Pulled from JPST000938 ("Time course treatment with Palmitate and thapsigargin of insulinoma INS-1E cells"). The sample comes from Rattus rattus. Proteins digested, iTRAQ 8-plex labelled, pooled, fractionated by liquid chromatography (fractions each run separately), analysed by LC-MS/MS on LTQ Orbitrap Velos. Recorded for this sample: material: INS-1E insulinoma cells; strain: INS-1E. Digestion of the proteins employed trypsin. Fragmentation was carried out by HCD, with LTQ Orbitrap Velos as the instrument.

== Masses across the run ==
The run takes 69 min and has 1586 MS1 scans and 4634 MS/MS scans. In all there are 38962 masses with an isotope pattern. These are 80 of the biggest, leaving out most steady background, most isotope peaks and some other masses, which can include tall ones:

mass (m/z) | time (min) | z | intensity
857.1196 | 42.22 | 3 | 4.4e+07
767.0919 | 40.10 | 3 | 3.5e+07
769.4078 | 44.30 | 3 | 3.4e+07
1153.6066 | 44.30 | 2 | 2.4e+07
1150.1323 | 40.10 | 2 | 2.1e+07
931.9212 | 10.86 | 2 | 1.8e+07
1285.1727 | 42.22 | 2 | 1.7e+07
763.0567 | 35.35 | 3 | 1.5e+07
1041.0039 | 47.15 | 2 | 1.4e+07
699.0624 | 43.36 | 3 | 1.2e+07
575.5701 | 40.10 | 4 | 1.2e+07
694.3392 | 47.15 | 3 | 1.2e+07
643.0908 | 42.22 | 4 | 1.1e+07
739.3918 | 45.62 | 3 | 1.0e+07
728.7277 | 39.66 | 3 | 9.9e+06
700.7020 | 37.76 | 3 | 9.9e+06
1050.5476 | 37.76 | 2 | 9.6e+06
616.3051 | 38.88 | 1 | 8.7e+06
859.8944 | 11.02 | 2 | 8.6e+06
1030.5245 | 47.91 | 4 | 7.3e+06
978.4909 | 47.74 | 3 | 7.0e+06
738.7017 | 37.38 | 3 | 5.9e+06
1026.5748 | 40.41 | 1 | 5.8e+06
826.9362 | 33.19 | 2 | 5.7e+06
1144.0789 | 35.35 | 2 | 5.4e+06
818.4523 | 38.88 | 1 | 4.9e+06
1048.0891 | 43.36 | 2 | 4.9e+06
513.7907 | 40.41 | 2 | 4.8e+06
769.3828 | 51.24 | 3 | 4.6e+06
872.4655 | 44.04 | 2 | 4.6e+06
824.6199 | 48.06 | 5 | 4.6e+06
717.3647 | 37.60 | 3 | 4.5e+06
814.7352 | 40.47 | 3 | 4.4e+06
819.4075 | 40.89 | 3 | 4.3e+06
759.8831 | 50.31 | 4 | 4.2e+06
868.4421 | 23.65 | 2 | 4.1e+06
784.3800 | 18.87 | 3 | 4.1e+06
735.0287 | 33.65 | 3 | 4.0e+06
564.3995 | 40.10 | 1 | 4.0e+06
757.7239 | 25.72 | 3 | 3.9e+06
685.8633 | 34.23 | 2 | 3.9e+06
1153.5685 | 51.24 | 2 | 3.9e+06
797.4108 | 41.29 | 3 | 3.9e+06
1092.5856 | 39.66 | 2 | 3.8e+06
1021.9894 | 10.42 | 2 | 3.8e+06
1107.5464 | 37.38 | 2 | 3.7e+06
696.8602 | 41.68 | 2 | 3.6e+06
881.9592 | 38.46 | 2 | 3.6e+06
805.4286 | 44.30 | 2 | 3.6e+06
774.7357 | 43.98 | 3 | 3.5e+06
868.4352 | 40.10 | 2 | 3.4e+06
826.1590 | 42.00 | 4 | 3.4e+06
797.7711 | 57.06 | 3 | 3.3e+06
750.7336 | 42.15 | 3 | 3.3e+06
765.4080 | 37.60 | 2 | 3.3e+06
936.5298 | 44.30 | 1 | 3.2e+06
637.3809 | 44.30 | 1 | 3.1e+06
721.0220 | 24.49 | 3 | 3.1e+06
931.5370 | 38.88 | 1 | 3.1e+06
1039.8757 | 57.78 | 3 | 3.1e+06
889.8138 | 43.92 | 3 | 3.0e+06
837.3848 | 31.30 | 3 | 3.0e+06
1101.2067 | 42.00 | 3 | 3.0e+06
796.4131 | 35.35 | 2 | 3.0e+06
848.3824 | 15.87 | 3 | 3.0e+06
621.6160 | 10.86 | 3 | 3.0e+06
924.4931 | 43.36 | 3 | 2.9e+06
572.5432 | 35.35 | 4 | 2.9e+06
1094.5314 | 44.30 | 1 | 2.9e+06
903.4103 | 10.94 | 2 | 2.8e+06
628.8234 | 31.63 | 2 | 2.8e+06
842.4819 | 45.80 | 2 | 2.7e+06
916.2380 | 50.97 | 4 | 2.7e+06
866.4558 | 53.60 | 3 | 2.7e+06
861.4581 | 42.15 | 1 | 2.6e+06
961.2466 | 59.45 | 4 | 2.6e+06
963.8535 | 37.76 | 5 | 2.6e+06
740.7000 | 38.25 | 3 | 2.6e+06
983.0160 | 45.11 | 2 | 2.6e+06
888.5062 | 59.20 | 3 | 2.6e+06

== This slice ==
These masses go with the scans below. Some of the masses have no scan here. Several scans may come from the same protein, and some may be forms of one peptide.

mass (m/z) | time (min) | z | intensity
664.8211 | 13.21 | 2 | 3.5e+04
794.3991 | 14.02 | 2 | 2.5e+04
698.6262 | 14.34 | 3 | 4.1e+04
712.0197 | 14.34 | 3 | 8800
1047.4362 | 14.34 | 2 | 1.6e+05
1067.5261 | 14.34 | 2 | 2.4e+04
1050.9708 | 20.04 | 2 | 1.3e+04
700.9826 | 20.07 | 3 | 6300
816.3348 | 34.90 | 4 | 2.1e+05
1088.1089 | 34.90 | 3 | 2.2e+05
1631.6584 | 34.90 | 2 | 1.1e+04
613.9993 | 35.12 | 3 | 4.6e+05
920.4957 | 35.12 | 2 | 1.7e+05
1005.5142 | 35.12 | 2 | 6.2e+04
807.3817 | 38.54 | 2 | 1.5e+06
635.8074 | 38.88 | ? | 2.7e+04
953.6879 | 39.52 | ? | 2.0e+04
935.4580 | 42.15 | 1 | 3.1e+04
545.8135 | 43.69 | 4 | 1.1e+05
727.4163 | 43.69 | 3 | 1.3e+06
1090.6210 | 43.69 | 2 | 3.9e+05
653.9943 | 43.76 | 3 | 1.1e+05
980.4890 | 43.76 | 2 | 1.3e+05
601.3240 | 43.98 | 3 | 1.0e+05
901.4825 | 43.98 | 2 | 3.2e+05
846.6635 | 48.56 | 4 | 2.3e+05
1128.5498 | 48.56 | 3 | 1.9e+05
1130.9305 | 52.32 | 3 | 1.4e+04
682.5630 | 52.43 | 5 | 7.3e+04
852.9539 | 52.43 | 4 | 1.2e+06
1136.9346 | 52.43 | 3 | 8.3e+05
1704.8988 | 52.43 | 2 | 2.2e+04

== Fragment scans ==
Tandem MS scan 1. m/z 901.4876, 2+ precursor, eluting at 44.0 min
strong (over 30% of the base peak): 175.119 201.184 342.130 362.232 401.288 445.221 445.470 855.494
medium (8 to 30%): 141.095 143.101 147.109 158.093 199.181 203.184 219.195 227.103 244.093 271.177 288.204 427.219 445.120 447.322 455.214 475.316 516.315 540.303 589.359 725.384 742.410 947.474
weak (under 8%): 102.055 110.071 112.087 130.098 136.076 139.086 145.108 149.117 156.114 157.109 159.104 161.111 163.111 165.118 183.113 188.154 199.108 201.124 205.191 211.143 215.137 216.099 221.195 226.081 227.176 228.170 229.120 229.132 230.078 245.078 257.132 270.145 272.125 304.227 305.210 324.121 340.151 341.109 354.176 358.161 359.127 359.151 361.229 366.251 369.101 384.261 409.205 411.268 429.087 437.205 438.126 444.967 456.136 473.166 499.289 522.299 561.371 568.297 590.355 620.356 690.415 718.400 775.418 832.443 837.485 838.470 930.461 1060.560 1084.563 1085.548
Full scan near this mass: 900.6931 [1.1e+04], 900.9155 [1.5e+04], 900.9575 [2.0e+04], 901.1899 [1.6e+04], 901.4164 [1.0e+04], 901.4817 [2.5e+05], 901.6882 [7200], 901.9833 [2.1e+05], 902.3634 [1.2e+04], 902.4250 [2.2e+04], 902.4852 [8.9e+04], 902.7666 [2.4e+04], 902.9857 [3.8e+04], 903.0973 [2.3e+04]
Fragment annotation: y1 +R = 175.119, y2 +L = 288.204, y3 +L = 401.288, y4 +D = 516.315, y6 +PE = 742.410, y7 +L = 855.494, y10 +GGD = 1084.563, b1 +[iTRAQ8plex]-G = 362.232, b2 +I = 475.316, b3 +N = 589.359, b4 +E = 718.400, b5 +G = 775.418, b6 +G = 832.443, b7 +D = 947.474, b8 +L = 1060.560, y1-H2O = 157.109, y1-NH3 = 158.093, y2-NH3 = 271.177, y3-NH3 = 384.261, y4-NH3 = 499.289, y6-NH3 = 725.384, y7-H2O = 837.485, y7-NH3 = 838.470, a2 = 447.322, a3 = 561.371, a4 = 690.415, int PE-CO = 199.108, int LL-CO = 199.181, int DL-CO = 201.124, int LP = 211.143, int NE-CO = 216.099, int NE-H2O = 226.081, int PE = 227.103, int LL = 227.176, int DL = 229.120, int GGD = 230.078, int NE = 244.093, int ED = 245.078, int PED-H2O = 324.121, int EDL-H2O = 340.151, int PED = 342.130, int EDL = 358.161, int DLPE = 455.214, int PEDLL = 568.297, imm E = 102.055, imm R-NH3 = 112.087, tag ion = 305.210, b3 13C = 590.355, y10 13C = 1085.548
Peptide: [iTRAQ8plex]-GINEGGDLPEDLLR (0.90)
From: Cytohesin-2 (Cyth2, P63035, Rattus norvegicus)

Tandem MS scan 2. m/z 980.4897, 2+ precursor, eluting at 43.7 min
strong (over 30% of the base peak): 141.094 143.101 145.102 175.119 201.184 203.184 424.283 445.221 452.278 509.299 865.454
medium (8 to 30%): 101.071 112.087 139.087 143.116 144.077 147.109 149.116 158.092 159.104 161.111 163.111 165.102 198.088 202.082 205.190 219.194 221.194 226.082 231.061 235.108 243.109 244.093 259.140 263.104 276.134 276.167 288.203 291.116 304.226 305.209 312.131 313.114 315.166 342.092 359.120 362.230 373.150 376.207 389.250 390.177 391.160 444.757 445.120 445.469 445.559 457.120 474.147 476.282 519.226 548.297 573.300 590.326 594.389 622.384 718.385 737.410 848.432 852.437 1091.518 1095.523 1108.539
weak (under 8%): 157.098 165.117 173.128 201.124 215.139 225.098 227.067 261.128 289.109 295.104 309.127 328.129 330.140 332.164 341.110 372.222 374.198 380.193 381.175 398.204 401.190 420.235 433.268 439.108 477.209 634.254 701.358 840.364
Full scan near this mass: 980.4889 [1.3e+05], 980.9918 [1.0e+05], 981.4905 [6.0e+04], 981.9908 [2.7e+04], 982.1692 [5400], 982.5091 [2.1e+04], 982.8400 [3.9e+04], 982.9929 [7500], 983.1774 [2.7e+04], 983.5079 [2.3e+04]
Fragment annotation: y1 +R = 175.119, y2 +T = 276.167, y3 +L = 389.250, y4 +S = 476.282, y5 +N = 590.326, y6 +Q = 718.385, y7 +F = 865.454, y9 +QD = 1108.539, b1 +[iTRAQ8plex]-F = 452.278, b2 +G = 509.299, b3 +I = 622.384, b4 +D = 737.410, b5 +D = 852.437, b7 +QD = 1095.523, y1-NH3 = 158.092, y2-NH3 = 259.140, y3-NH3 = 372.222, y5-NH3 = 573.300, y6-NH3 = 701.358, y7-NH3 = 848.432, y9-NH3 = 1091.518, a1 = 424.283, a3 = 594.389, int QNS-H2O = 312.131, int NSL = 315.166, int QNS = 330.140, int DDQ = 359.120, int FQN = 390.177, int QDF = 391.160, int DDQD = 474.147, int FQNS = 477.209, int QDFQ = 519.226, imm Q = 101.071, imm R-NH3 = 112.087, tag ion = 305.209
Peptide: [iTRAQ8plex]-FGIDDQDFQNSLTR (0.99)
From: Phosphatidylinositol 5-phosphate 4-kinase type-2 alpha (Pip4k2a, Q9R0I8, Rattus norvegicus)

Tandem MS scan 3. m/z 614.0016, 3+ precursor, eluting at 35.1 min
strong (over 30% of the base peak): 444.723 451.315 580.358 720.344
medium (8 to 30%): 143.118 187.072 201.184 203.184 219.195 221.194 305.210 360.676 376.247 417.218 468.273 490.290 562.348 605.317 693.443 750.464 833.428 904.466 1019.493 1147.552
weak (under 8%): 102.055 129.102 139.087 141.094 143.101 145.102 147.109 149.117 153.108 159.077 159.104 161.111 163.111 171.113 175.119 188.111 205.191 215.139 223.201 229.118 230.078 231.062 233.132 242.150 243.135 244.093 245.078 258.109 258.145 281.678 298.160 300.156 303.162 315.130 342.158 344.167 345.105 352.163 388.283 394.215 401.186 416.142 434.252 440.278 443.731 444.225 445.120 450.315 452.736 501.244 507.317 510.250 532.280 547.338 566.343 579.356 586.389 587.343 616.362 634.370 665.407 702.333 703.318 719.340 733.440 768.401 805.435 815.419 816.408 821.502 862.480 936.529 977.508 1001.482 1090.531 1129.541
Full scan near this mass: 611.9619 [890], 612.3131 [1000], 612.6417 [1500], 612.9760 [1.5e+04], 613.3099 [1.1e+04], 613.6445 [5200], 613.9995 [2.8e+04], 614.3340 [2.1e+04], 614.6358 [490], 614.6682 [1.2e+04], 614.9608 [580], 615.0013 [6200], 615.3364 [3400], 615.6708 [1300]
Fragment annotation: y1 +K[iTRAQ8plex] = 451.315, y2 +E = 580.358, y3 +L = 693.443, y4 +G = 750.464, y5 +A = 821.502, y6 +D = 936.529, b1 +[iTRAQ8plex]-A = 376.247, b2 +N = 490.290, b3 +D = 605.317, b4 +D = 720.344, b5 +L = 833.428, b6 +A = 904.466, b7 +D = 1019.493, b8 +A = 1090.531, b9 +G = 1147.552, y2-H2O = 562.348, y2-H2O^2 = 281.678, y4-NH3 = 733.440, b4-H2O = 702.333, b4-NH3 = 703.318, b5-H2O = 815.419, b5-NH3 = 816.408, b7-H2O = 1001.482, b9-H2O = 1129.541, a5 = 805.435, int GL-CO = 143.118, int AD-CO = 159.077, int GL = 171.113, int AD = 187.072, int LE-CO = 215.139, int DL = 229.118, int ND = 230.078, int DD = 231.062, int AGL = 242.150, int LE = 243.135, int DAG = 244.093, int ADA = 258.109, int DLA = 300.156, int ADAG = 315.130, int NDD = 345.105, imm E = 102.055, tag ion = 305.210
Peptide: [iTRAQ8plex]-ANDDLADAGLEK[iTRAQ8plex] (0.99)
From: Ras-related GTP-binding protein (Rragc, A0ABK0LH83, Rattus norvegicus)

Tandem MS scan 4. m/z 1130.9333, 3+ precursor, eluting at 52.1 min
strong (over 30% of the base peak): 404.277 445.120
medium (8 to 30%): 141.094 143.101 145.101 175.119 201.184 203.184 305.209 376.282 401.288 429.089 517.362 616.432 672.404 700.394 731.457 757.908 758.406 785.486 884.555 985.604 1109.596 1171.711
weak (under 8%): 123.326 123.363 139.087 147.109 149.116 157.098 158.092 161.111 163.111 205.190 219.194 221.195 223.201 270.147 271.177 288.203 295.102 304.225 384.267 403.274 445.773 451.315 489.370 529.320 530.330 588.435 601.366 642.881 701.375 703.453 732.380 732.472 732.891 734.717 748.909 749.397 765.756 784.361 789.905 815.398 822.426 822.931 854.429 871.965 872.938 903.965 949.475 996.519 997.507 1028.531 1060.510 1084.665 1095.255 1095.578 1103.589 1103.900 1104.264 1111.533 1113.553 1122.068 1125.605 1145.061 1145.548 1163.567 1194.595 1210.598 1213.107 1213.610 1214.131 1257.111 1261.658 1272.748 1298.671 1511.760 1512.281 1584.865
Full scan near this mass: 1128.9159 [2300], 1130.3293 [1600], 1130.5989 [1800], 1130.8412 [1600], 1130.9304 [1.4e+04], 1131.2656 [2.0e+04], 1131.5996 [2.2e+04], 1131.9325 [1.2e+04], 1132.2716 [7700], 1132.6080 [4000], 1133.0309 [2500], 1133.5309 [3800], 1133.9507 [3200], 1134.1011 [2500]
Fragment annotation: y1 +R = 175.119, y2 +L = 288.203, y3 +L = 401.288, y4 +E = 530.330, y5 +A = 601.366, y6 +A = 672.404, y7 +L = 785.486, y8 +V = 884.555, y9 +T = 985.604, y10 +V = 1084.665, y11 +S = 1171.711, y12 +T = 1272.748, y16 = 1584.865, y23^2 = 1213.610, b1 +[iTRAQ8plex]-V = 404.277, b2 +L = 517.362, b3 +V = 616.432, b4 +D = 731.457, b11^2 = 789.905, b12^2 +E = 854.429, b13^2 +V = 903.965, y1-NH3 = 158.092, y2-NH3 = 271.177, y3-NH3 = 384.267, b19-H2O^2 = 1145.061, b19-NH3^2 = 1145.548, b20-H2O^2 = 1194.595, a1 = 376.282, a2 = 489.370, a3 = 588.435, p-CH4SO^3 = 1109.596, int VG = 157.098, tag ion = 305.209, b4 13C = 732.472, y23^2 13C = 1214.131
Peptide: [iTRAQ8plex]-VLVDM[Oxidation]SRVQDDEVGDGT[Dehydrated]TSVTVLAAELLR (0.55) or [iTRAQ8plex]-VLVDM[Oxidation]SRVQDDEVGD[Dehydrated]GTTSVTVLAAELLR (0.25) or [iTRAQ8plex]-VLVDM[Oxidation]SRVQDDEVGDGTT[Dehydrated]SVTVLAAELLR (0.05) or something unlisted (0.15)
Same sequence; the site is what is uncertain.
From: T-complex protein 1 subunit beta (Cct2, Q5XIM9, Rattus norvegicus)

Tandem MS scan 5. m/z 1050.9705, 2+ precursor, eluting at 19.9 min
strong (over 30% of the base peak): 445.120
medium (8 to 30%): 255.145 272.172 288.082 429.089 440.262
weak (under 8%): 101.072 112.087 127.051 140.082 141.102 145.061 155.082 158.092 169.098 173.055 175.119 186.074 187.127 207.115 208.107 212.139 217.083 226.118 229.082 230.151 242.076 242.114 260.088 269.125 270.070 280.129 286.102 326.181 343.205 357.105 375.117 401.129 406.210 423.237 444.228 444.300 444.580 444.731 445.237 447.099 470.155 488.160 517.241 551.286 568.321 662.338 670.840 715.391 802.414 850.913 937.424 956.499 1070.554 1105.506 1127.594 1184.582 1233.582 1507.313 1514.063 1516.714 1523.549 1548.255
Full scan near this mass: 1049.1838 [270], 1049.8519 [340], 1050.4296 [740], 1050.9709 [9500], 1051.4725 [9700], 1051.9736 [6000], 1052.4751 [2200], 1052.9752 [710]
Fragment annotation: y1 +R = 175.119, y2 +P = 272.172, y3 +A = 343.205, y4 +P = 440.262, y5 +Q = 568.321, y6 +F = 715.391, y7 +S = 802.414, y9 +PG = 956.499, y11 +GG = 1070.554, y13 +GG = 1184.582, y14^2 +R = 670.840, y18^2 = 850.913, b2 +[Acetyl]-AD = 229.082, b3 +G = 286.102, b4 +D = 401.129, b5 +S = 488.160, y1-NH3 = 158.092, y2-NH3 = 255.145, y3-NH3 = 326.181, y4-NH3 = 423.237, y5-NH3 = 551.286, y14-NH3^2 = 662.338, b5-H2O = 470.155, int GDS-H2O = 242.076, int PGS = 242.114, int GDS = 260.088, int GGGP = 269.125, int DGD = 288.082, int DGDS = 375.117, int FQPA = 444.228, int PGSFQ = 517.241, imm Q = 101.072, imm R-NH3 = 112.087
Peptide: [Acetyl]-ADGDSGSERGGGGPGSFQPAPR (0.99)
From: Transcriptional regulator protein Pur-beta (Purb, Q68A21, Rattus norvegicus)

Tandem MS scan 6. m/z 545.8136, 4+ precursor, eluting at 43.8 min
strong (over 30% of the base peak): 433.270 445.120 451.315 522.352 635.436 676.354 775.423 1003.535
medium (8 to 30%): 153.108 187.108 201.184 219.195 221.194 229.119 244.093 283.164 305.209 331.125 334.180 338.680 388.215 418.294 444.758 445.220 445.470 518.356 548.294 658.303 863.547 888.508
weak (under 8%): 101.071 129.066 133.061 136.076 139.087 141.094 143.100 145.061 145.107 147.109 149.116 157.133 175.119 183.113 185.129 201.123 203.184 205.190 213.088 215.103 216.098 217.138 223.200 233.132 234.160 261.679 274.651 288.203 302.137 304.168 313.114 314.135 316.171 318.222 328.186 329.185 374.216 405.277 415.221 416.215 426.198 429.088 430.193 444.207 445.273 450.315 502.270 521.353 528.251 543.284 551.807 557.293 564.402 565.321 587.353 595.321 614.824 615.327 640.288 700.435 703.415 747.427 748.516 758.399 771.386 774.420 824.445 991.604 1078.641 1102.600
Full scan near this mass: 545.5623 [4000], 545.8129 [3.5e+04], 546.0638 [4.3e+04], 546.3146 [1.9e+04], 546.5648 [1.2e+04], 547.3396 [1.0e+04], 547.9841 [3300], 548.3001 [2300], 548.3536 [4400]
Fragment annotation: y1 +K[iTRAQ8plex] = 451.315, y2 +A = 522.352, y2^2 = 261.679, y3 +L = 635.436, y3^2 = 318.222, y4 +I = 748.516, y5 +D = 863.547, y7 +GA = 991.604, y8 +S = 1078.641, y11^2 +LDV = 703.415, b1 +[iTRAQ8plex]-Q = 433.270, b2 +D = 548.294, b3 +Q = 676.354, b4 +V = 775.423, b5 +L = 888.508, b6 +D = 1003.535, b7 +V = 1102.600, b4-NH3 = 758.399, a1 = 405.277, a4 = 747.427, int GA = 129.066, int SG = 145.061, int LA-CO = 157.133, int LA = 185.129, int VS = 187.108, int LD-CO = 201.123, int DV = 215.103, int SGA = 216.098, int LD = 229.119, int DQ = 244.093, int DVS = 302.137, int VLD = 328.186, int SGAD = 331.125, int LDVS = 415.221, imm Q = 101.071, tag ion = 305.209, int VLD 13C = 329.185
Peptide: [iTRAQ8plex]-QDQVLDVSGADILAK[iTRAQ8plex] (0.99)
From: Monoacylglycerol lipase ABHD6 (Abhd6, Q5XI64, Rattus norvegicus)

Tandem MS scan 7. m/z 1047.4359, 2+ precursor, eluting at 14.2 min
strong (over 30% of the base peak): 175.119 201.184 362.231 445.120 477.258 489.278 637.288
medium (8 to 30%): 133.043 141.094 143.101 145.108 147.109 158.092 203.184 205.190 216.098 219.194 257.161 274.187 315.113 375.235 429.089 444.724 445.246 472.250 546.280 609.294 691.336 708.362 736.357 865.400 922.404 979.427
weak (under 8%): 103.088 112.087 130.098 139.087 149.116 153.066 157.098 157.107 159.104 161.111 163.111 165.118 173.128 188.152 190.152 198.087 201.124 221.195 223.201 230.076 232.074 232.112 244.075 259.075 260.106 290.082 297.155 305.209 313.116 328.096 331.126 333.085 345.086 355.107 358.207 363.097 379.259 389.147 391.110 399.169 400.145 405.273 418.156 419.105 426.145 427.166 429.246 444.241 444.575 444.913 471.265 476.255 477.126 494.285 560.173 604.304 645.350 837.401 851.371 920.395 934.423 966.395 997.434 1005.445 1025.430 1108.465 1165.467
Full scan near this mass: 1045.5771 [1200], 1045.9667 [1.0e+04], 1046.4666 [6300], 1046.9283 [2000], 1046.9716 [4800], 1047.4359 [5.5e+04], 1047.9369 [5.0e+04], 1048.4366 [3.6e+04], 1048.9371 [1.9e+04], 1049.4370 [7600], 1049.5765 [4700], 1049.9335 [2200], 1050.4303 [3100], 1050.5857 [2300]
Fragment annotation: y1 +R = 175.119, y2 +V = 274.187, y3 +T = 375.235, y4 +N = 489.278, y5 +D = 604.304, y6 +S = 691.336, y7 +C[Carbamidomethyl] = 851.371, y8 +A = 922.404, b1 +[iTRAQ8plex]-G = 362.231, b2 +D = 477.258, b3 +C[Carbamidomethyl] = 637.288, b4 +V = 736.357, b5 +E = 865.400, b6 +C[Carbamidomethyl] = 1025.430, y1-H2O = 157.107, y1-NH3 = 158.092, y2-NH3 = 257.161, y3-NH3 = 358.207, y4-H2O = 471.265, y4-NH3 = 472.250, y9-CH4SO = 1005.445, y10-CH4SO = 1165.467, b7-CH4SO = 1108.465, a3 = 609.294, a4 = 708.362, a5 = 837.401, a6 = 997.434, int TV-CO = 173.128, int NT-H2O = 198.087, int TV = 201.124, int NT = 216.098, int DN = 230.076, int AC[Carbamidomethyl] = 232.074, int C[Carbamidomethyl]V-CO = 232.112, int C[Carbamidomethyl]V = 260.106, int EC[Carbamidomethyl] = 290.082, int DNT-H2O = 313.116, int DNT = 331.126, int C[Carbamidomethyl]SD-H2O = 345.086, int C[Carbamidomethyl]SD = 363.097, int C[Carbamidomethyl]VE = 389.147, int SDNT = 418.156, imm R-NH3 = 112.087, imm C(cam) = 133.043, tag ion = 305.209
Peptide: [iTRAQ8plex]-GDC[Carbamidomethyl]VEC[Carbamidomethyl]M[Oxidation]AC[Carbamidomethyl]SDNTVR (0.99)
From: Mannose-6-phosphate isomerase (Mpi, Q68FX1, Rattus norvegicus)

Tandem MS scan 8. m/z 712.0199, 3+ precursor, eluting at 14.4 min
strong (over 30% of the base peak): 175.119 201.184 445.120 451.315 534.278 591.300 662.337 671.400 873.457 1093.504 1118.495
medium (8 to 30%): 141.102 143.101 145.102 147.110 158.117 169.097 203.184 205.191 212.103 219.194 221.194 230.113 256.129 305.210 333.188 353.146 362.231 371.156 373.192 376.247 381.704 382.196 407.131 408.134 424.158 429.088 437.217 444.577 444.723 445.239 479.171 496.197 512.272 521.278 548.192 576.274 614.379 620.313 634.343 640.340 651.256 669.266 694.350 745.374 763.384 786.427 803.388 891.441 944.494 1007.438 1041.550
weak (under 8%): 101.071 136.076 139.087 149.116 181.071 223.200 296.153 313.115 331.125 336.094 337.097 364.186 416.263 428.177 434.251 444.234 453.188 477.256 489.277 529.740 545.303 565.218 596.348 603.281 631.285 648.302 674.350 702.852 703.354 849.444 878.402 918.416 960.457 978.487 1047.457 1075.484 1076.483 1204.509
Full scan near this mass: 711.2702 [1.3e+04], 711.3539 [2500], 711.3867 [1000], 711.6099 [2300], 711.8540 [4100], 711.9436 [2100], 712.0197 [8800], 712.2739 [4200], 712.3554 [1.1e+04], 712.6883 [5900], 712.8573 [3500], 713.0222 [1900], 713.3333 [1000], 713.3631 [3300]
Fragment annotation: y1 +K[iTRAQ8plex] = 451.315, y2 +Y = 614.379, y3 +G = 671.400, y4 +D = 786.427, y5 +S = 873.457, y6 +A = 944.494, y7 +P = 1041.550, y7^2 = 521.278, b1 +[iTRAQ8plex]-G = 362.231, b3 +GD = 534.278, b4 +G = 591.300, b5 +A = 662.337, b6 +T = 763.384, b7 +Q = 891.441, b8 +S = 978.487, b9 +D = 1093.504, y7-H2O^2 = 512.272, y15-NH3^2 = 878.402, b6-H2O = 745.374, b8-H2O = 960.457, b9-H2O = 1075.484, b9-NH3 = 1076.483, a5 = 634.343, int GAT-H2O = 212.103, int GAT = 230.113, int PAS = 256.129, int QSD-H2O = 313.115, int QSD = 331.125, int SDPA = 371.156, int QSDP = 428.177, imm Q = 101.071, imm Y = 136.076, tag ion = 305.210
Peptide: [iTRAQ8plex]-GGDGATQSDPASDGYK[iTRAQ8plex] (0.99)
From: Microtubule-associated protein 7 (Map7, F1MA82, Rattus norvegicus)

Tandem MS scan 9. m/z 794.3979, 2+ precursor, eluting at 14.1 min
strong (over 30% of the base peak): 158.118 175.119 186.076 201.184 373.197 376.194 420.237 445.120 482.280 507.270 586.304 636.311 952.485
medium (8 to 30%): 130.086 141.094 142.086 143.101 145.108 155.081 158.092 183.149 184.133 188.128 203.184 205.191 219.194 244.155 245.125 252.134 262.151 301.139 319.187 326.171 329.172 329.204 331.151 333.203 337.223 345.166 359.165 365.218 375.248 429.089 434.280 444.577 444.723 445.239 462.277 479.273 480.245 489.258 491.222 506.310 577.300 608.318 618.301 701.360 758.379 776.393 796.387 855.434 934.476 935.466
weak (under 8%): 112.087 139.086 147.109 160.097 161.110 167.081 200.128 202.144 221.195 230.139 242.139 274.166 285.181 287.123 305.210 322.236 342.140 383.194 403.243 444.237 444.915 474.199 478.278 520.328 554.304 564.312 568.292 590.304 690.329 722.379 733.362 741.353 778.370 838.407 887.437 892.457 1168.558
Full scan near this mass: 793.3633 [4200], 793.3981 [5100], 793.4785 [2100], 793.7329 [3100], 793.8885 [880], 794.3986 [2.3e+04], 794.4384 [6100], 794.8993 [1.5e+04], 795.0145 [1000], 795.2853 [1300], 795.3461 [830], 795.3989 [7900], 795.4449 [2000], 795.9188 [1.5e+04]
Fragment annotation: y1 +R = 175.119, y2 +S = 262.151, y3 +N = 376.194, y4 +D = 491.222, y6 +PI = 701.360, y7 +G = 758.379, y8 +P = 855.434, y9 +P = 952.485, y11 +SE = 1168.558, b1 +[iTRAQ8plex]-D = 420.237, b2 +S = 507.270, b3 +E = 636.311, b4 +P = 733.362, b6 +PG = 887.437, y1-NH3 = 158.092, y2-NH3 = 245.125, y3-NH3 = 359.165, y4-NH3 = 474.199, y5-H2O = 586.304, y7-NH3 = 741.353, y8-NH3 = 838.407, y9-H2O = 934.476, y9-NH3 = 935.466, b2-H2O = 489.258, b3-H2O = 618.301, a2 = 479.273, a3 = 608.318, int PG = 155.081, int PPG = 252.134, int PID = 326.171, int PGPI = 365.218, int GPID = 383.194, int PPGPI = 462.277, int PGPID = 480.245, int PPGPID = 577.300, imm R-NH3 = 112.087, tag ion = 305.210
Peptide: [iTRAQ8plex]-DSEPPGPIDNSR (0.99)
From: Ubiquitin carboxyl-terminal hydrolase (Usp20, A6JU13, Rattus norvegicus)

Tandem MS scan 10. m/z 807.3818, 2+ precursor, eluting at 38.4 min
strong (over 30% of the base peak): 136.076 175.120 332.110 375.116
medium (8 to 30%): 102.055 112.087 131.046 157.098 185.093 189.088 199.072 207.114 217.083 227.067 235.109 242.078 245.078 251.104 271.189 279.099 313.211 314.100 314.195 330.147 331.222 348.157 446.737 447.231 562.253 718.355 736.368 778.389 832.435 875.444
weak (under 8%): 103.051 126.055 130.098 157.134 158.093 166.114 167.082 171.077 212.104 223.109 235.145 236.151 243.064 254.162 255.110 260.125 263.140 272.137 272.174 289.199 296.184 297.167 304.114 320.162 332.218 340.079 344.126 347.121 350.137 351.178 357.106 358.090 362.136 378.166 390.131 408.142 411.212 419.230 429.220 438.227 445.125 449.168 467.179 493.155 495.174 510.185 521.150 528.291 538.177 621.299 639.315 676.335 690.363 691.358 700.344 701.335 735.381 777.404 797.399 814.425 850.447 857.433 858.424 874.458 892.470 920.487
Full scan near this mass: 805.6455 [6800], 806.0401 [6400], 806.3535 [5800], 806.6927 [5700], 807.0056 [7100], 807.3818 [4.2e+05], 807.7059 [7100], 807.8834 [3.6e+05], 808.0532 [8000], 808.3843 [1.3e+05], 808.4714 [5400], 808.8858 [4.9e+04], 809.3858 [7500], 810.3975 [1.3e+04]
Fragment annotation: none made
Peptide: unknown

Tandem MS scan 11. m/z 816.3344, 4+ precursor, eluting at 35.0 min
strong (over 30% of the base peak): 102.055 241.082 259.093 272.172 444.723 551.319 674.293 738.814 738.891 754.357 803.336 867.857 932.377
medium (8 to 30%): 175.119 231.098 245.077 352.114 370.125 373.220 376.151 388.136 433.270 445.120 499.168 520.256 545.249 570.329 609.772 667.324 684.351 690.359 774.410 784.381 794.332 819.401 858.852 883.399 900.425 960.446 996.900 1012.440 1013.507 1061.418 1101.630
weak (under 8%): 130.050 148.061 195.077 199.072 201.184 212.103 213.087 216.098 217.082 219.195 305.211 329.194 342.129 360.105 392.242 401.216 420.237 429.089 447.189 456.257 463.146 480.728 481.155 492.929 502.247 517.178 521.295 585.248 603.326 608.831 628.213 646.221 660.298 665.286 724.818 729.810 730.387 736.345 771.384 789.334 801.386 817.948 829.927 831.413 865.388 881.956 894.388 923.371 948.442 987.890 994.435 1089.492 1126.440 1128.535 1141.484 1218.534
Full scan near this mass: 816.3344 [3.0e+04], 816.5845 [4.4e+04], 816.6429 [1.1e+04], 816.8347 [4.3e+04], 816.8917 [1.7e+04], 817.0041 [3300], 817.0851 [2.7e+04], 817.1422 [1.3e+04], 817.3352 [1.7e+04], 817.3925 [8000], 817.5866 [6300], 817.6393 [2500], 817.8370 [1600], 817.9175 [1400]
Fragment annotation: y1 +R = 175.119, y2 +P = 272.172, y3 +T = 373.220, y4 +M[Oxidation] = 520.256, y5 +F = 667.324, y6 +S = 754.357, y7 +E = 883.399, y8 +E = 1012.440, y9 +E = 1141.484, b1 +[iTRAQ8plex]-Q = 433.270, b2 +H = 570.329, b4 +C[Carbamidomethyl]T = 831.413, b5 +E = 960.446, b5^2 = 480.728, b6 +E = 1089.492, b6^2 = 545.249, b7 +E = 1218.534, b7^2 = 609.772, b8^2 +E = 674.293, b9^2 +E = 738.814, b10^2 +E = 803.336, b11^2 +E = 867.857, b12^2 +E = 932.377, b13^2 +E = 996.900, b14^2 +E = 1061.418, y4-CH4SO = 456.257, y4-H2O = 502.247, y5-CH4SO = 603.326, y6-CH4SO = 690.359, y6-H2O = 736.345, y7-CH4SO = 819.401, y7-H2O = 865.388, y8-CH4SO = 948.442, y8-H2O = 994.435, b8-H2O^2 = 665.286, b9-H2O^2 = 729.810, b10-H2O^2 = 794.332, b11-H2O^2 = 858.852, b12-H2O^2 = 923.371, b13-H2O^2 = 987.890, int ES-H2O = 199.072, int TE-H2O = 213.087, int ES = 217.082, int TE = 231.098, int EE-H2O = 241.082, int EE = 259.093, int EEE-H2O = 370.125, int EEE = 388.136, int EEEE = 517.178, imm E = 102.055, tag ion = 305.211
Peptide: [iTRAQ8plex]-QHC[Carbamidomethyl]TEEEEEEEEEEEEESFM[Oxidation]TPR (0.99)
From: Protein phosphatase 4, regulatory subunit 2 (Ppp4r2, D4A8H5, Rattus norvegicus)

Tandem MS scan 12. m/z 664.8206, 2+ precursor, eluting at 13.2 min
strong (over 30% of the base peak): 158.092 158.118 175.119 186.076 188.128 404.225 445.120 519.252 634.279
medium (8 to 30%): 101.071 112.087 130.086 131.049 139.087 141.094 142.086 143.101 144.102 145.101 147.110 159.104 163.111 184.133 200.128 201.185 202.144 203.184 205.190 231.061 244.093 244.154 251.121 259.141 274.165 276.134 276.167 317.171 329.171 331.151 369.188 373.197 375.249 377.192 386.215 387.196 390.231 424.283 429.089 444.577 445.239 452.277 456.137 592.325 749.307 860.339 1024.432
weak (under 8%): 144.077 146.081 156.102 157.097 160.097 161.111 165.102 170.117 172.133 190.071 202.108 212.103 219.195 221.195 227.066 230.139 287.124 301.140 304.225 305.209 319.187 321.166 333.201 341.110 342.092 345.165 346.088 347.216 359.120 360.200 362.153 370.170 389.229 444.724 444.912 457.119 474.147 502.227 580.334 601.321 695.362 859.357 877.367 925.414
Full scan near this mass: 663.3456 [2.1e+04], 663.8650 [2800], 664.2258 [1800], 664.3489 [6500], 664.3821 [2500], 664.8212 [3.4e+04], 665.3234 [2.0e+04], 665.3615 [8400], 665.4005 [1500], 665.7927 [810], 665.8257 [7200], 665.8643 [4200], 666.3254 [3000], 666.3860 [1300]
Fragment annotation: y1 +R = 175.119, y2 +T = 276.167, y3 +Q = 404.225, y4 +D = 519.252, y5 +D = 634.279, y6 +D = 749.307, y7 +Q = 877.367, b1 +[iTRAQ8plex]-F = 452.277, b2 +Q = 580.334, b3 +D = 695.362, b5 +DD = 925.414, y1-NH3 = 158.092, y2-NH3 = 259.141, y3-H2O = 386.215, y3-NH3 = 387.196, y4-NH3 = 502.227, y4-H2O^2 = 251.121, y7-H2O = 859.357, y7-NH3 = 860.339, a1 = 424.283, int DDD = 346.088, int QDD = 359.120, int QDDD = 474.147, imm Q = 101.071, imm R-NH3 = 112.087, tag ion = 305.209
Peptide: [iTRAQ8plex]-FQDDDQTR (0.99)
From: DnaJ homolog subfamily C member 11 (Dnajc11, A6IUF7, Rattus norvegicus)

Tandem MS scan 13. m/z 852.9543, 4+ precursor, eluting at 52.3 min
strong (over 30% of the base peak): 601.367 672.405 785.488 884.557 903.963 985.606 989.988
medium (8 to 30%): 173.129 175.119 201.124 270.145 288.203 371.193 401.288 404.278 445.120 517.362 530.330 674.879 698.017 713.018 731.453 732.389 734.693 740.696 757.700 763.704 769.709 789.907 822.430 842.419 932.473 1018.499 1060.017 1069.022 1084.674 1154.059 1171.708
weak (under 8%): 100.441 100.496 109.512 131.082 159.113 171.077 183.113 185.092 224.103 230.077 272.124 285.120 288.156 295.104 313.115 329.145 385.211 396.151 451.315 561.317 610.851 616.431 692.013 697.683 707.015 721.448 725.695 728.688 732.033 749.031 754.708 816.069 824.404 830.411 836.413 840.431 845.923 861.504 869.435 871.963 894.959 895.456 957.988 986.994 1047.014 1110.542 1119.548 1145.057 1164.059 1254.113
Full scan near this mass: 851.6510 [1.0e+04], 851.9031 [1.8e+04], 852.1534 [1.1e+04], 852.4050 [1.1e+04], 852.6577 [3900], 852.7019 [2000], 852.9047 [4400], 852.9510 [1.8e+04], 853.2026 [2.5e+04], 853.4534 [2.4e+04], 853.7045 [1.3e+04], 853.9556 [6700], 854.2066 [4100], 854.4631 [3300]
Fragment annotation: y1 +R = 175.119, y2 +L = 288.203, y3 +L = 401.288, y4 +E = 530.330, y5 +A = 601.367, y6 +A = 672.405, y7 +L = 785.488, y8 +V = 884.557, y9 +T = 985.606, y10 +V = 1084.674, y11 +S = 1171.708, b1 +[iTRAQ8plex]-V = 404.278, b2 +L = 517.362, b3 +V = 616.431, b4 +D = 731.453, b7^2 +M[Oxidation]SR = 561.317, b8^2 +V = 610.851, b9^2 +Q = 674.879, b10^2 +D = 732.389, b11^2 +D = 789.907, b13^2 +EV = 903.963, b14^2 +G = 932.473, b15^2 +D = 989.988, b16^2 +G = 1018.499, b17^2 +T = 1069.022, b18^2 +T = 1119.548, b12-NH3^2 = 845.923, b13-H2O^2 = 894.959, b13-NH3^2 = 895.456, b17-H2O^2 = 1060.017, b18-H2O^2 = 1110.542, b19-H2O^2 = 1154.059, b21-H2O^2 = 1254.113, int VT-CO = 173.129, int VT-H2O = 183.113, int VT = 201.124, int GDG = 230.077, int TSV-H2O = 270.145, int VGD = 272.124, int TSV = 288.156, int VGDG = 329.145, int LAAE = 385.211
Peptide: [iTRAQ8plex]-VLVDM[Oxidation]SRVQDDEVGDGTTSVTVLAAELLR (0.99)
From: T-complex protein 1 subunit beta (Cct2, Q5XIM9, Rattus norvegicus)

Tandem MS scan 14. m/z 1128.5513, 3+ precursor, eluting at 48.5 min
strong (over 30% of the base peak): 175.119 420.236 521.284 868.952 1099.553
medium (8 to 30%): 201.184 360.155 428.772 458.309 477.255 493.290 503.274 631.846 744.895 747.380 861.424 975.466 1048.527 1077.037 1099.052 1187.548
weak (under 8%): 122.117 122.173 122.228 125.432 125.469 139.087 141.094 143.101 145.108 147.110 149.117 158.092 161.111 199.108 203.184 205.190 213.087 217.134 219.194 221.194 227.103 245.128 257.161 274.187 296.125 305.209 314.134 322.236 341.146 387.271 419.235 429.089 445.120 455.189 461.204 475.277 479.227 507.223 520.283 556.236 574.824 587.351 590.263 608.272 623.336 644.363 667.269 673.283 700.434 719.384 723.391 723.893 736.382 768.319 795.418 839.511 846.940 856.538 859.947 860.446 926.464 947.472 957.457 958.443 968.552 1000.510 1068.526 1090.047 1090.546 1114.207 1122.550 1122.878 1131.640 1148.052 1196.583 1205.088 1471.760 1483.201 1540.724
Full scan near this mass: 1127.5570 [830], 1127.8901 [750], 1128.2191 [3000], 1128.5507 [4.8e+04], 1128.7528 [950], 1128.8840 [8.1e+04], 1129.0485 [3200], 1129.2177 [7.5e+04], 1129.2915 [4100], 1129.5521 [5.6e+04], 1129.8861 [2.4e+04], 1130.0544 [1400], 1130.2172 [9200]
Fragment annotation: y1 +R = 175.119, y2 +V = 274.187, y3 +I = 387.271, y4 +A = 458.309, y5 +E = 587.351, y6 +I = 700.434, y7 +R = 856.538, y7^2 = 428.772, y8^2 +E = 493.290, y9^2 +Y = 574.824, y10^2 +N = 631.846, y12^2 +PE = 744.895, y13^2 +T = 795.418, y14^2 +F = 868.952, y15^2 +D = 926.464, y17^2 +PF = 1048.527, y18^2 +T = 1099.052, y20^2 +PD = 1205.088, b1 +[iTRAQ8plex]-D = 420.236, b2 +T = 521.284, b4 +PE = 747.380, b5 +N = 861.424, b6 +N = 975.466, b8 +PD = 1187.548, y1-NH3 = 158.092, y2-NH3 = 257.161, y7-NH3 = 839.511, y8-NH3 = 968.552, y10-NH3^2 = 623.336, y12-NH3 = 1471.760, y12-NH3^2 = 736.382, y14-H2O^2 = 859.947, y14-NH3^2 = 860.446, y18-H2O^2 = 1090.047, y18-NH3^2 = 1090.546, y19-NH3^2 = 1148.052, y20-NH3^2 = 1196.583, b2-H2O = 503.274, b6-H2O = 957.457, b6-NH3 = 958.443, a4 = 719.384, a6 = 947.472, p-H2O^3 = 1122.550, p-NH3^3 = 1122.878, int TP = 199.108, int PD = 213.087, int PF-CO = 217.134, int PE = 227.103, int PF = 245.128, int PDT-H2O = 296.125, int PDT = 314.134, int PEN = 341.146, int PFD = 360.155, int PENN = 455.189, int DTPF = 461.204, int PFDF = 507.223, int PFDFT = 608.272, int PENNPD = 667.269, int PDTPFD = 673.283, tag ion = 305.209, y18^2 13C = 1099.553
Peptide: [iTRAQ8plex]-DTPENNPDTPFDFTPENYERIEAIVR (0.99)
From: NADH dehydrogenase [ubiquinone] flavoprotein 2, mitochondrial (Ndufv2, P19234, Rattus norvegicus)

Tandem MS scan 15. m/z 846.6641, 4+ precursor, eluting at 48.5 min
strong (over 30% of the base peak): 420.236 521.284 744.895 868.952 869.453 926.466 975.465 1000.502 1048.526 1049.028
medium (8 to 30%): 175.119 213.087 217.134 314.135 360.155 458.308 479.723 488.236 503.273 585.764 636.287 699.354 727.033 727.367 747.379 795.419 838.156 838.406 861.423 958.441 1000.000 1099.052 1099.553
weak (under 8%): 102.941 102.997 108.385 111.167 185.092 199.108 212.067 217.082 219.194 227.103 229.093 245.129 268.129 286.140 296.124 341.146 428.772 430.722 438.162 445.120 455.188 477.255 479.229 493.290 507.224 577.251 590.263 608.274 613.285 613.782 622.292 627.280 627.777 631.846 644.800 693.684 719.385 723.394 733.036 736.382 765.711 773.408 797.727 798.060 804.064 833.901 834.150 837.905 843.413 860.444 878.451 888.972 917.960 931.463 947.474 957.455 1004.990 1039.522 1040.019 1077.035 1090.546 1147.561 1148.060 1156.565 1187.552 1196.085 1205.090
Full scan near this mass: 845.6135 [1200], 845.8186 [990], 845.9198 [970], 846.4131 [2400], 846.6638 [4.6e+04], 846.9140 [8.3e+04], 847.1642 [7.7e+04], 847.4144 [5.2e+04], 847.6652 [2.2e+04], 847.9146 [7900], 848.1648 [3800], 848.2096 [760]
The same neutral mass as scan 14, at another charge and at about the same time. The peaks in common include that scan's y10^2, y12^2, y13^2, y14^2, y15^2, y17^2, y18^2 and y20^2.
Fragment annotation: y1 +R = 175.119, y4 +AIV = 458.308, y7^2 +RIE = 428.772, y8^2 +E = 493.290, y10^2 +NY = 631.846, y12^2 +PE = 744.895, y13^2 +T = 795.419, y14^2 +F = 868.952, y15^2 +D = 926.466, y16^2 +F = 1000.000, y17^2 +P = 1048.526, y17^3 = 699.354, y18^2 +T = 1099.052, y18^3 = 733.036, y19^2 +D = 1156.565, y20^2 +P = 1205.090, b1 +[iTRAQ8plex]-D = 420.236, b2 +T = 521.284, b4 +PE = 747.379, b5 +N = 861.423, b6 +N = 975.465, b8 +PD = 1187.552, y12-NH3^2 = 736.382, y14-NH3^2 = 860.444, y15-NH3^2 = 917.960, y17-H2O^2 = 1039.522, y17-NH3^2 = 1040.019, y18-NH3^2 = 1090.546, y19-H2O^2 = 1147.561, y19-NH3^2 = 1148.060, y20-H2O^2 = 1196.085, b2-H2O = 503.273, b5-H2O = 843.413, b6-H2O = 957.455, b6-NH3 = 958.441, a4 = 719.385, a6 = 947.474, int PD-CO = 185.092, int TP = 199.108, int PD = 213.087, int DT = 217.082, int PF-CO = 217.134, int PE = 227.103, int NN = 229.093, int PF = 245.129, int PDT-H2O = 296.124, int PDT = 314.135, int PEN = 341.146, int PFD = 360.155, int PENN = 455.188, int PFDF = 507.224, int PFDFT = 608.274, y14^2 13C = 869.453, y16^2 13C = 1000.502, y17^2 13C = 1049.028, y18^2 13C = 1099.553
Peptide: [iTRAQ8plex]-DTPENNPDTPFDFTPENYERIEAIVR (0.99)
From: NADH dehydrogenase [ubiquinone] flavoprotein 2, mitochondrial (Ndufv2, P19234, Rattus norvegicus)

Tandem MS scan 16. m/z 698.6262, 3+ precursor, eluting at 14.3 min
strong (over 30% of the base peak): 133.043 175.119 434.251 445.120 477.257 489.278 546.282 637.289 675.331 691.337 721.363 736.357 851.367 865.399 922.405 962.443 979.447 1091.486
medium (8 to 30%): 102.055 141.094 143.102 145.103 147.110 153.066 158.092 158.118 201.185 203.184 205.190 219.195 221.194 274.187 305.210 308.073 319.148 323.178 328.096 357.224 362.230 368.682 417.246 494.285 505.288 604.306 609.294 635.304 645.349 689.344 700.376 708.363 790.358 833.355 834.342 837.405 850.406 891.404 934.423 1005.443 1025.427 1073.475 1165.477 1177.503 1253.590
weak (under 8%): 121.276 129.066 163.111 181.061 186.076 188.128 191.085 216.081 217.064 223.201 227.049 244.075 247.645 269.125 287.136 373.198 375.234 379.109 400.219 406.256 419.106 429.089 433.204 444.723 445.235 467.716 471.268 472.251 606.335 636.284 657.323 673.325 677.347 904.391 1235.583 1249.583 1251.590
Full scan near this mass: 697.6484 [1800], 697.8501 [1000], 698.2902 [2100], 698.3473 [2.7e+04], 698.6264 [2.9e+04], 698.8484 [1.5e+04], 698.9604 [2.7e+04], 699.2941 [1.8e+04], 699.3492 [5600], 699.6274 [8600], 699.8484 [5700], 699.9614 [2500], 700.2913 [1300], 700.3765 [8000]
The same neutral mass as scan 7, in a different charge state and at about the same time. Shared peaks include that scan's y1, y2, y3, y4, y5, y6, y7 and y8.
Fragment annotation: y1 +R = 175.119, y2 +V = 274.187, y3 +T = 375.234, y4 +N = 489.278, y5 +D = 604.306, y6 +S = 691.337, y7 +C[Carbamidomethyl] = 851.367, y8 +A = 922.405, b1 +[iTRAQ8plex]-G = 362.230, b2 +D = 477.257, b3 +C[Carbamidomethyl] = 637.289, b4 +V = 736.357, b5 +E = 865.399, b6 +C[Carbamidomethyl] = 1025.427, y1-NH3 = 158.092, y3-H2O = 357.224, y4-H2O = 471.268, y4-NH3 = 472.251, y6-H2O = 673.325, y7-H2O = 833.355, y7-NH3 = 834.342, y8-H2O = 904.391, y9-CH4SO = 1005.443, y10-CH4SO = 1165.477, a3 = 609.294, a4 = 708.363, a5 = 837.405, int C[Carbamidomethyl]M[Oxidation]A = 379.109, imm E = 102.055, imm C(cam) = 133.043, tag ion = 305.210
Peptide: [iTRAQ8plex]-GDC[Carbamidomethyl]VEC[Carbamidomethyl]M[Oxidation]AC[Carbamidomethyl]SDNTVR (0.99)
From: Mannose-6-phosphate isomerase (Mpi, Q68FX1, Rattus norvegicus)

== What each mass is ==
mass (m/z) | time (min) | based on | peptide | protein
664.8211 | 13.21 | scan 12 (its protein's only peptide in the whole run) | [iTRAQ8plex]-FQDDDQTR | Dnajc11 (rests on one peptide)
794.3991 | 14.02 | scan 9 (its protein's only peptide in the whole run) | [iTRAQ8plex]-DSEPPGPIDNSR | Usp20 (rests on one peptide)
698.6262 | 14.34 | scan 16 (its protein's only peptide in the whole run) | [iTRAQ8plex]-GDC[Carbamidomethyl]VEC[Carbamidomethyl]M[Oxidation]AC[Carbamidomethyl]SDNTVR | Mpi (rests on one peptide)
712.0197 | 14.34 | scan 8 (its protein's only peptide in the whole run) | [iTRAQ8plex]-GGDGATQSDPASDGYK[iTRAQ8plex] | Map7 (rests on one peptide)
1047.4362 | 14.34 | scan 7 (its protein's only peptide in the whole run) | [iTRAQ8plex]-GDC[Carbamidomethyl]VEC[Carbamidomethyl]M[Oxidation]AC[Carbamidomethyl]SDNTVR | Mpi (rests on one peptide)
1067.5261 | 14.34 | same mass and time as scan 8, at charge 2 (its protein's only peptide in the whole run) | [iTRAQ8plex]-GGDGATQSDPASDGYK[iTRAQ8plex] | Map7 (rests on one peptide)
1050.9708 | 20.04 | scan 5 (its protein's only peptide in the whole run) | [Acetyl]-ADGDSGSERGGGGPGSFQPAPR | Purb (rests on one peptide)
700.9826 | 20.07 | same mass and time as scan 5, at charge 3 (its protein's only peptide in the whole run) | [Acetyl]-ADGDSGSERGGGGPGSFQPAPR | Purb (rests on one peptide)
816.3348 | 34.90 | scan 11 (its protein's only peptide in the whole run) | [iTRAQ8plex]-QHC[Carbamidomethyl]TEEEEEEEEEEEEESFM[Oxidation]TPR | Ppp4r2 (rests on one peptide)
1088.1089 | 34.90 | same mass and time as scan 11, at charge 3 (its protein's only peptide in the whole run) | [iTRAQ8plex]-QHC[Carbamidomethyl]TEEEEEEEEEEEEESFM[Oxidation]TPR | Ppp4r2 (rests on one peptide)
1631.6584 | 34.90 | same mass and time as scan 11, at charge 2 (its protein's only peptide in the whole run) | [iTRAQ8plex]-QHC[Carbamidomethyl]TEEEEEEEEEEEEESFM[Oxidation]TPR | Ppp4r2 (rests on one peptide)
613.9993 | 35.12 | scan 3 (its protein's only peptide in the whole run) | [iTRAQ8plex]-ANDDLADAGLEK[iTRAQ8plex] | Rragc (rests on one peptide)
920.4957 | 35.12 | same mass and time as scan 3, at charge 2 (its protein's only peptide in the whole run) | [iTRAQ8plex]-ANDDLADAGLEK[iTRAQ8plex] | Rragc (rests on one peptide)
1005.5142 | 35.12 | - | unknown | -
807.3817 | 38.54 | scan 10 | unknown | -
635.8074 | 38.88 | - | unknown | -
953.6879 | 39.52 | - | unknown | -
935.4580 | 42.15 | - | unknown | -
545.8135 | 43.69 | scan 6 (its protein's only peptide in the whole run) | [iTRAQ8plex]-QDQVLDVSGADILAK[iTRAQ8plex] | Abhd6 (rests on one peptide)
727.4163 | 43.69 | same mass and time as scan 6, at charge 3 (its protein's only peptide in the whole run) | [iTRAQ8plex]-QDQVLDVSGADILAK[iTRAQ8plex] | Abhd6 (rests on one peptide)
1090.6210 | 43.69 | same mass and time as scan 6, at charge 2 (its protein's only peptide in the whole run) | [iTRAQ8plex]-QDQVLDVSGADILAK[iTRAQ8plex] | Abhd6 (rests on one peptide)
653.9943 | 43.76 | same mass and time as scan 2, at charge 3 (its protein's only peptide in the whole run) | [iTRAQ8plex]-FGIDDQDFQNSLTR | Pip4k2a (rests on one peptide)
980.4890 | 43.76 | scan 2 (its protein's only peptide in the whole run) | [iTRAQ8plex]-FGIDDQDFQNSLTR | Pip4k2a (rests on one peptide)
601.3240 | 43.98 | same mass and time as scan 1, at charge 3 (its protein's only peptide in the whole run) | [iTRAQ8plex]-GINEGGDLPEDLLR | Cyth2 (rests on one peptide)
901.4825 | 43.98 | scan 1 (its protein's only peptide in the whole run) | [iTRAQ8plex]-GINEGGDLPEDLLR | Cyth2 (rests on one peptide)
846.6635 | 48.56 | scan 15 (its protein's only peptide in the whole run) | [iTRAQ8plex]-DTPENNPDTPFDFTPENYERIEAIVR | Ndufv2 (rests on one peptide)
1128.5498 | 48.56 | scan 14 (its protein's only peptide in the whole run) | [iTRAQ8plex]-DTPENNPDTPFDFTPENYERIEAIVR | Ndufv2 (rests on one peptide)
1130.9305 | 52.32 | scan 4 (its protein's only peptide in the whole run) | [iTRAQ8plex]-VLVDM[Oxidation]SRVQDDEVGDGT[Dehydrated]TSVTVLAAELLR (site uncertain) | Cct2 (rests on one peptide)
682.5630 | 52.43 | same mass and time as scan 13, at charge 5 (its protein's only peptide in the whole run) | [iTRAQ8plex]-VLVDM[Oxidation]SRVQDDEVGDGTTSVTVLAAELLR | Cct2 (rests on one peptide)
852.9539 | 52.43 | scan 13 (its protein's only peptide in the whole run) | [iTRAQ8plex]-VLVDM[Oxidation]SRVQDDEVGDGTTSVTVLAAELLR | Cct2 (rests on one peptide)
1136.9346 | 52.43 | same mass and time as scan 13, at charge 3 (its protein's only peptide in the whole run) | [iTRAQ8plex]-VLVDM[Oxidation]SRVQDDEVGDGTTSVTVLAAELLR | Cct2 (rests on one peptide)
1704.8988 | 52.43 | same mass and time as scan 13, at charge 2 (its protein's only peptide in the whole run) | [iTRAQ8plex]-VLVDM[Oxidation]SRVQDDEVGDGTTSVTVLAAELLR | Cct2 (rests on one peptide)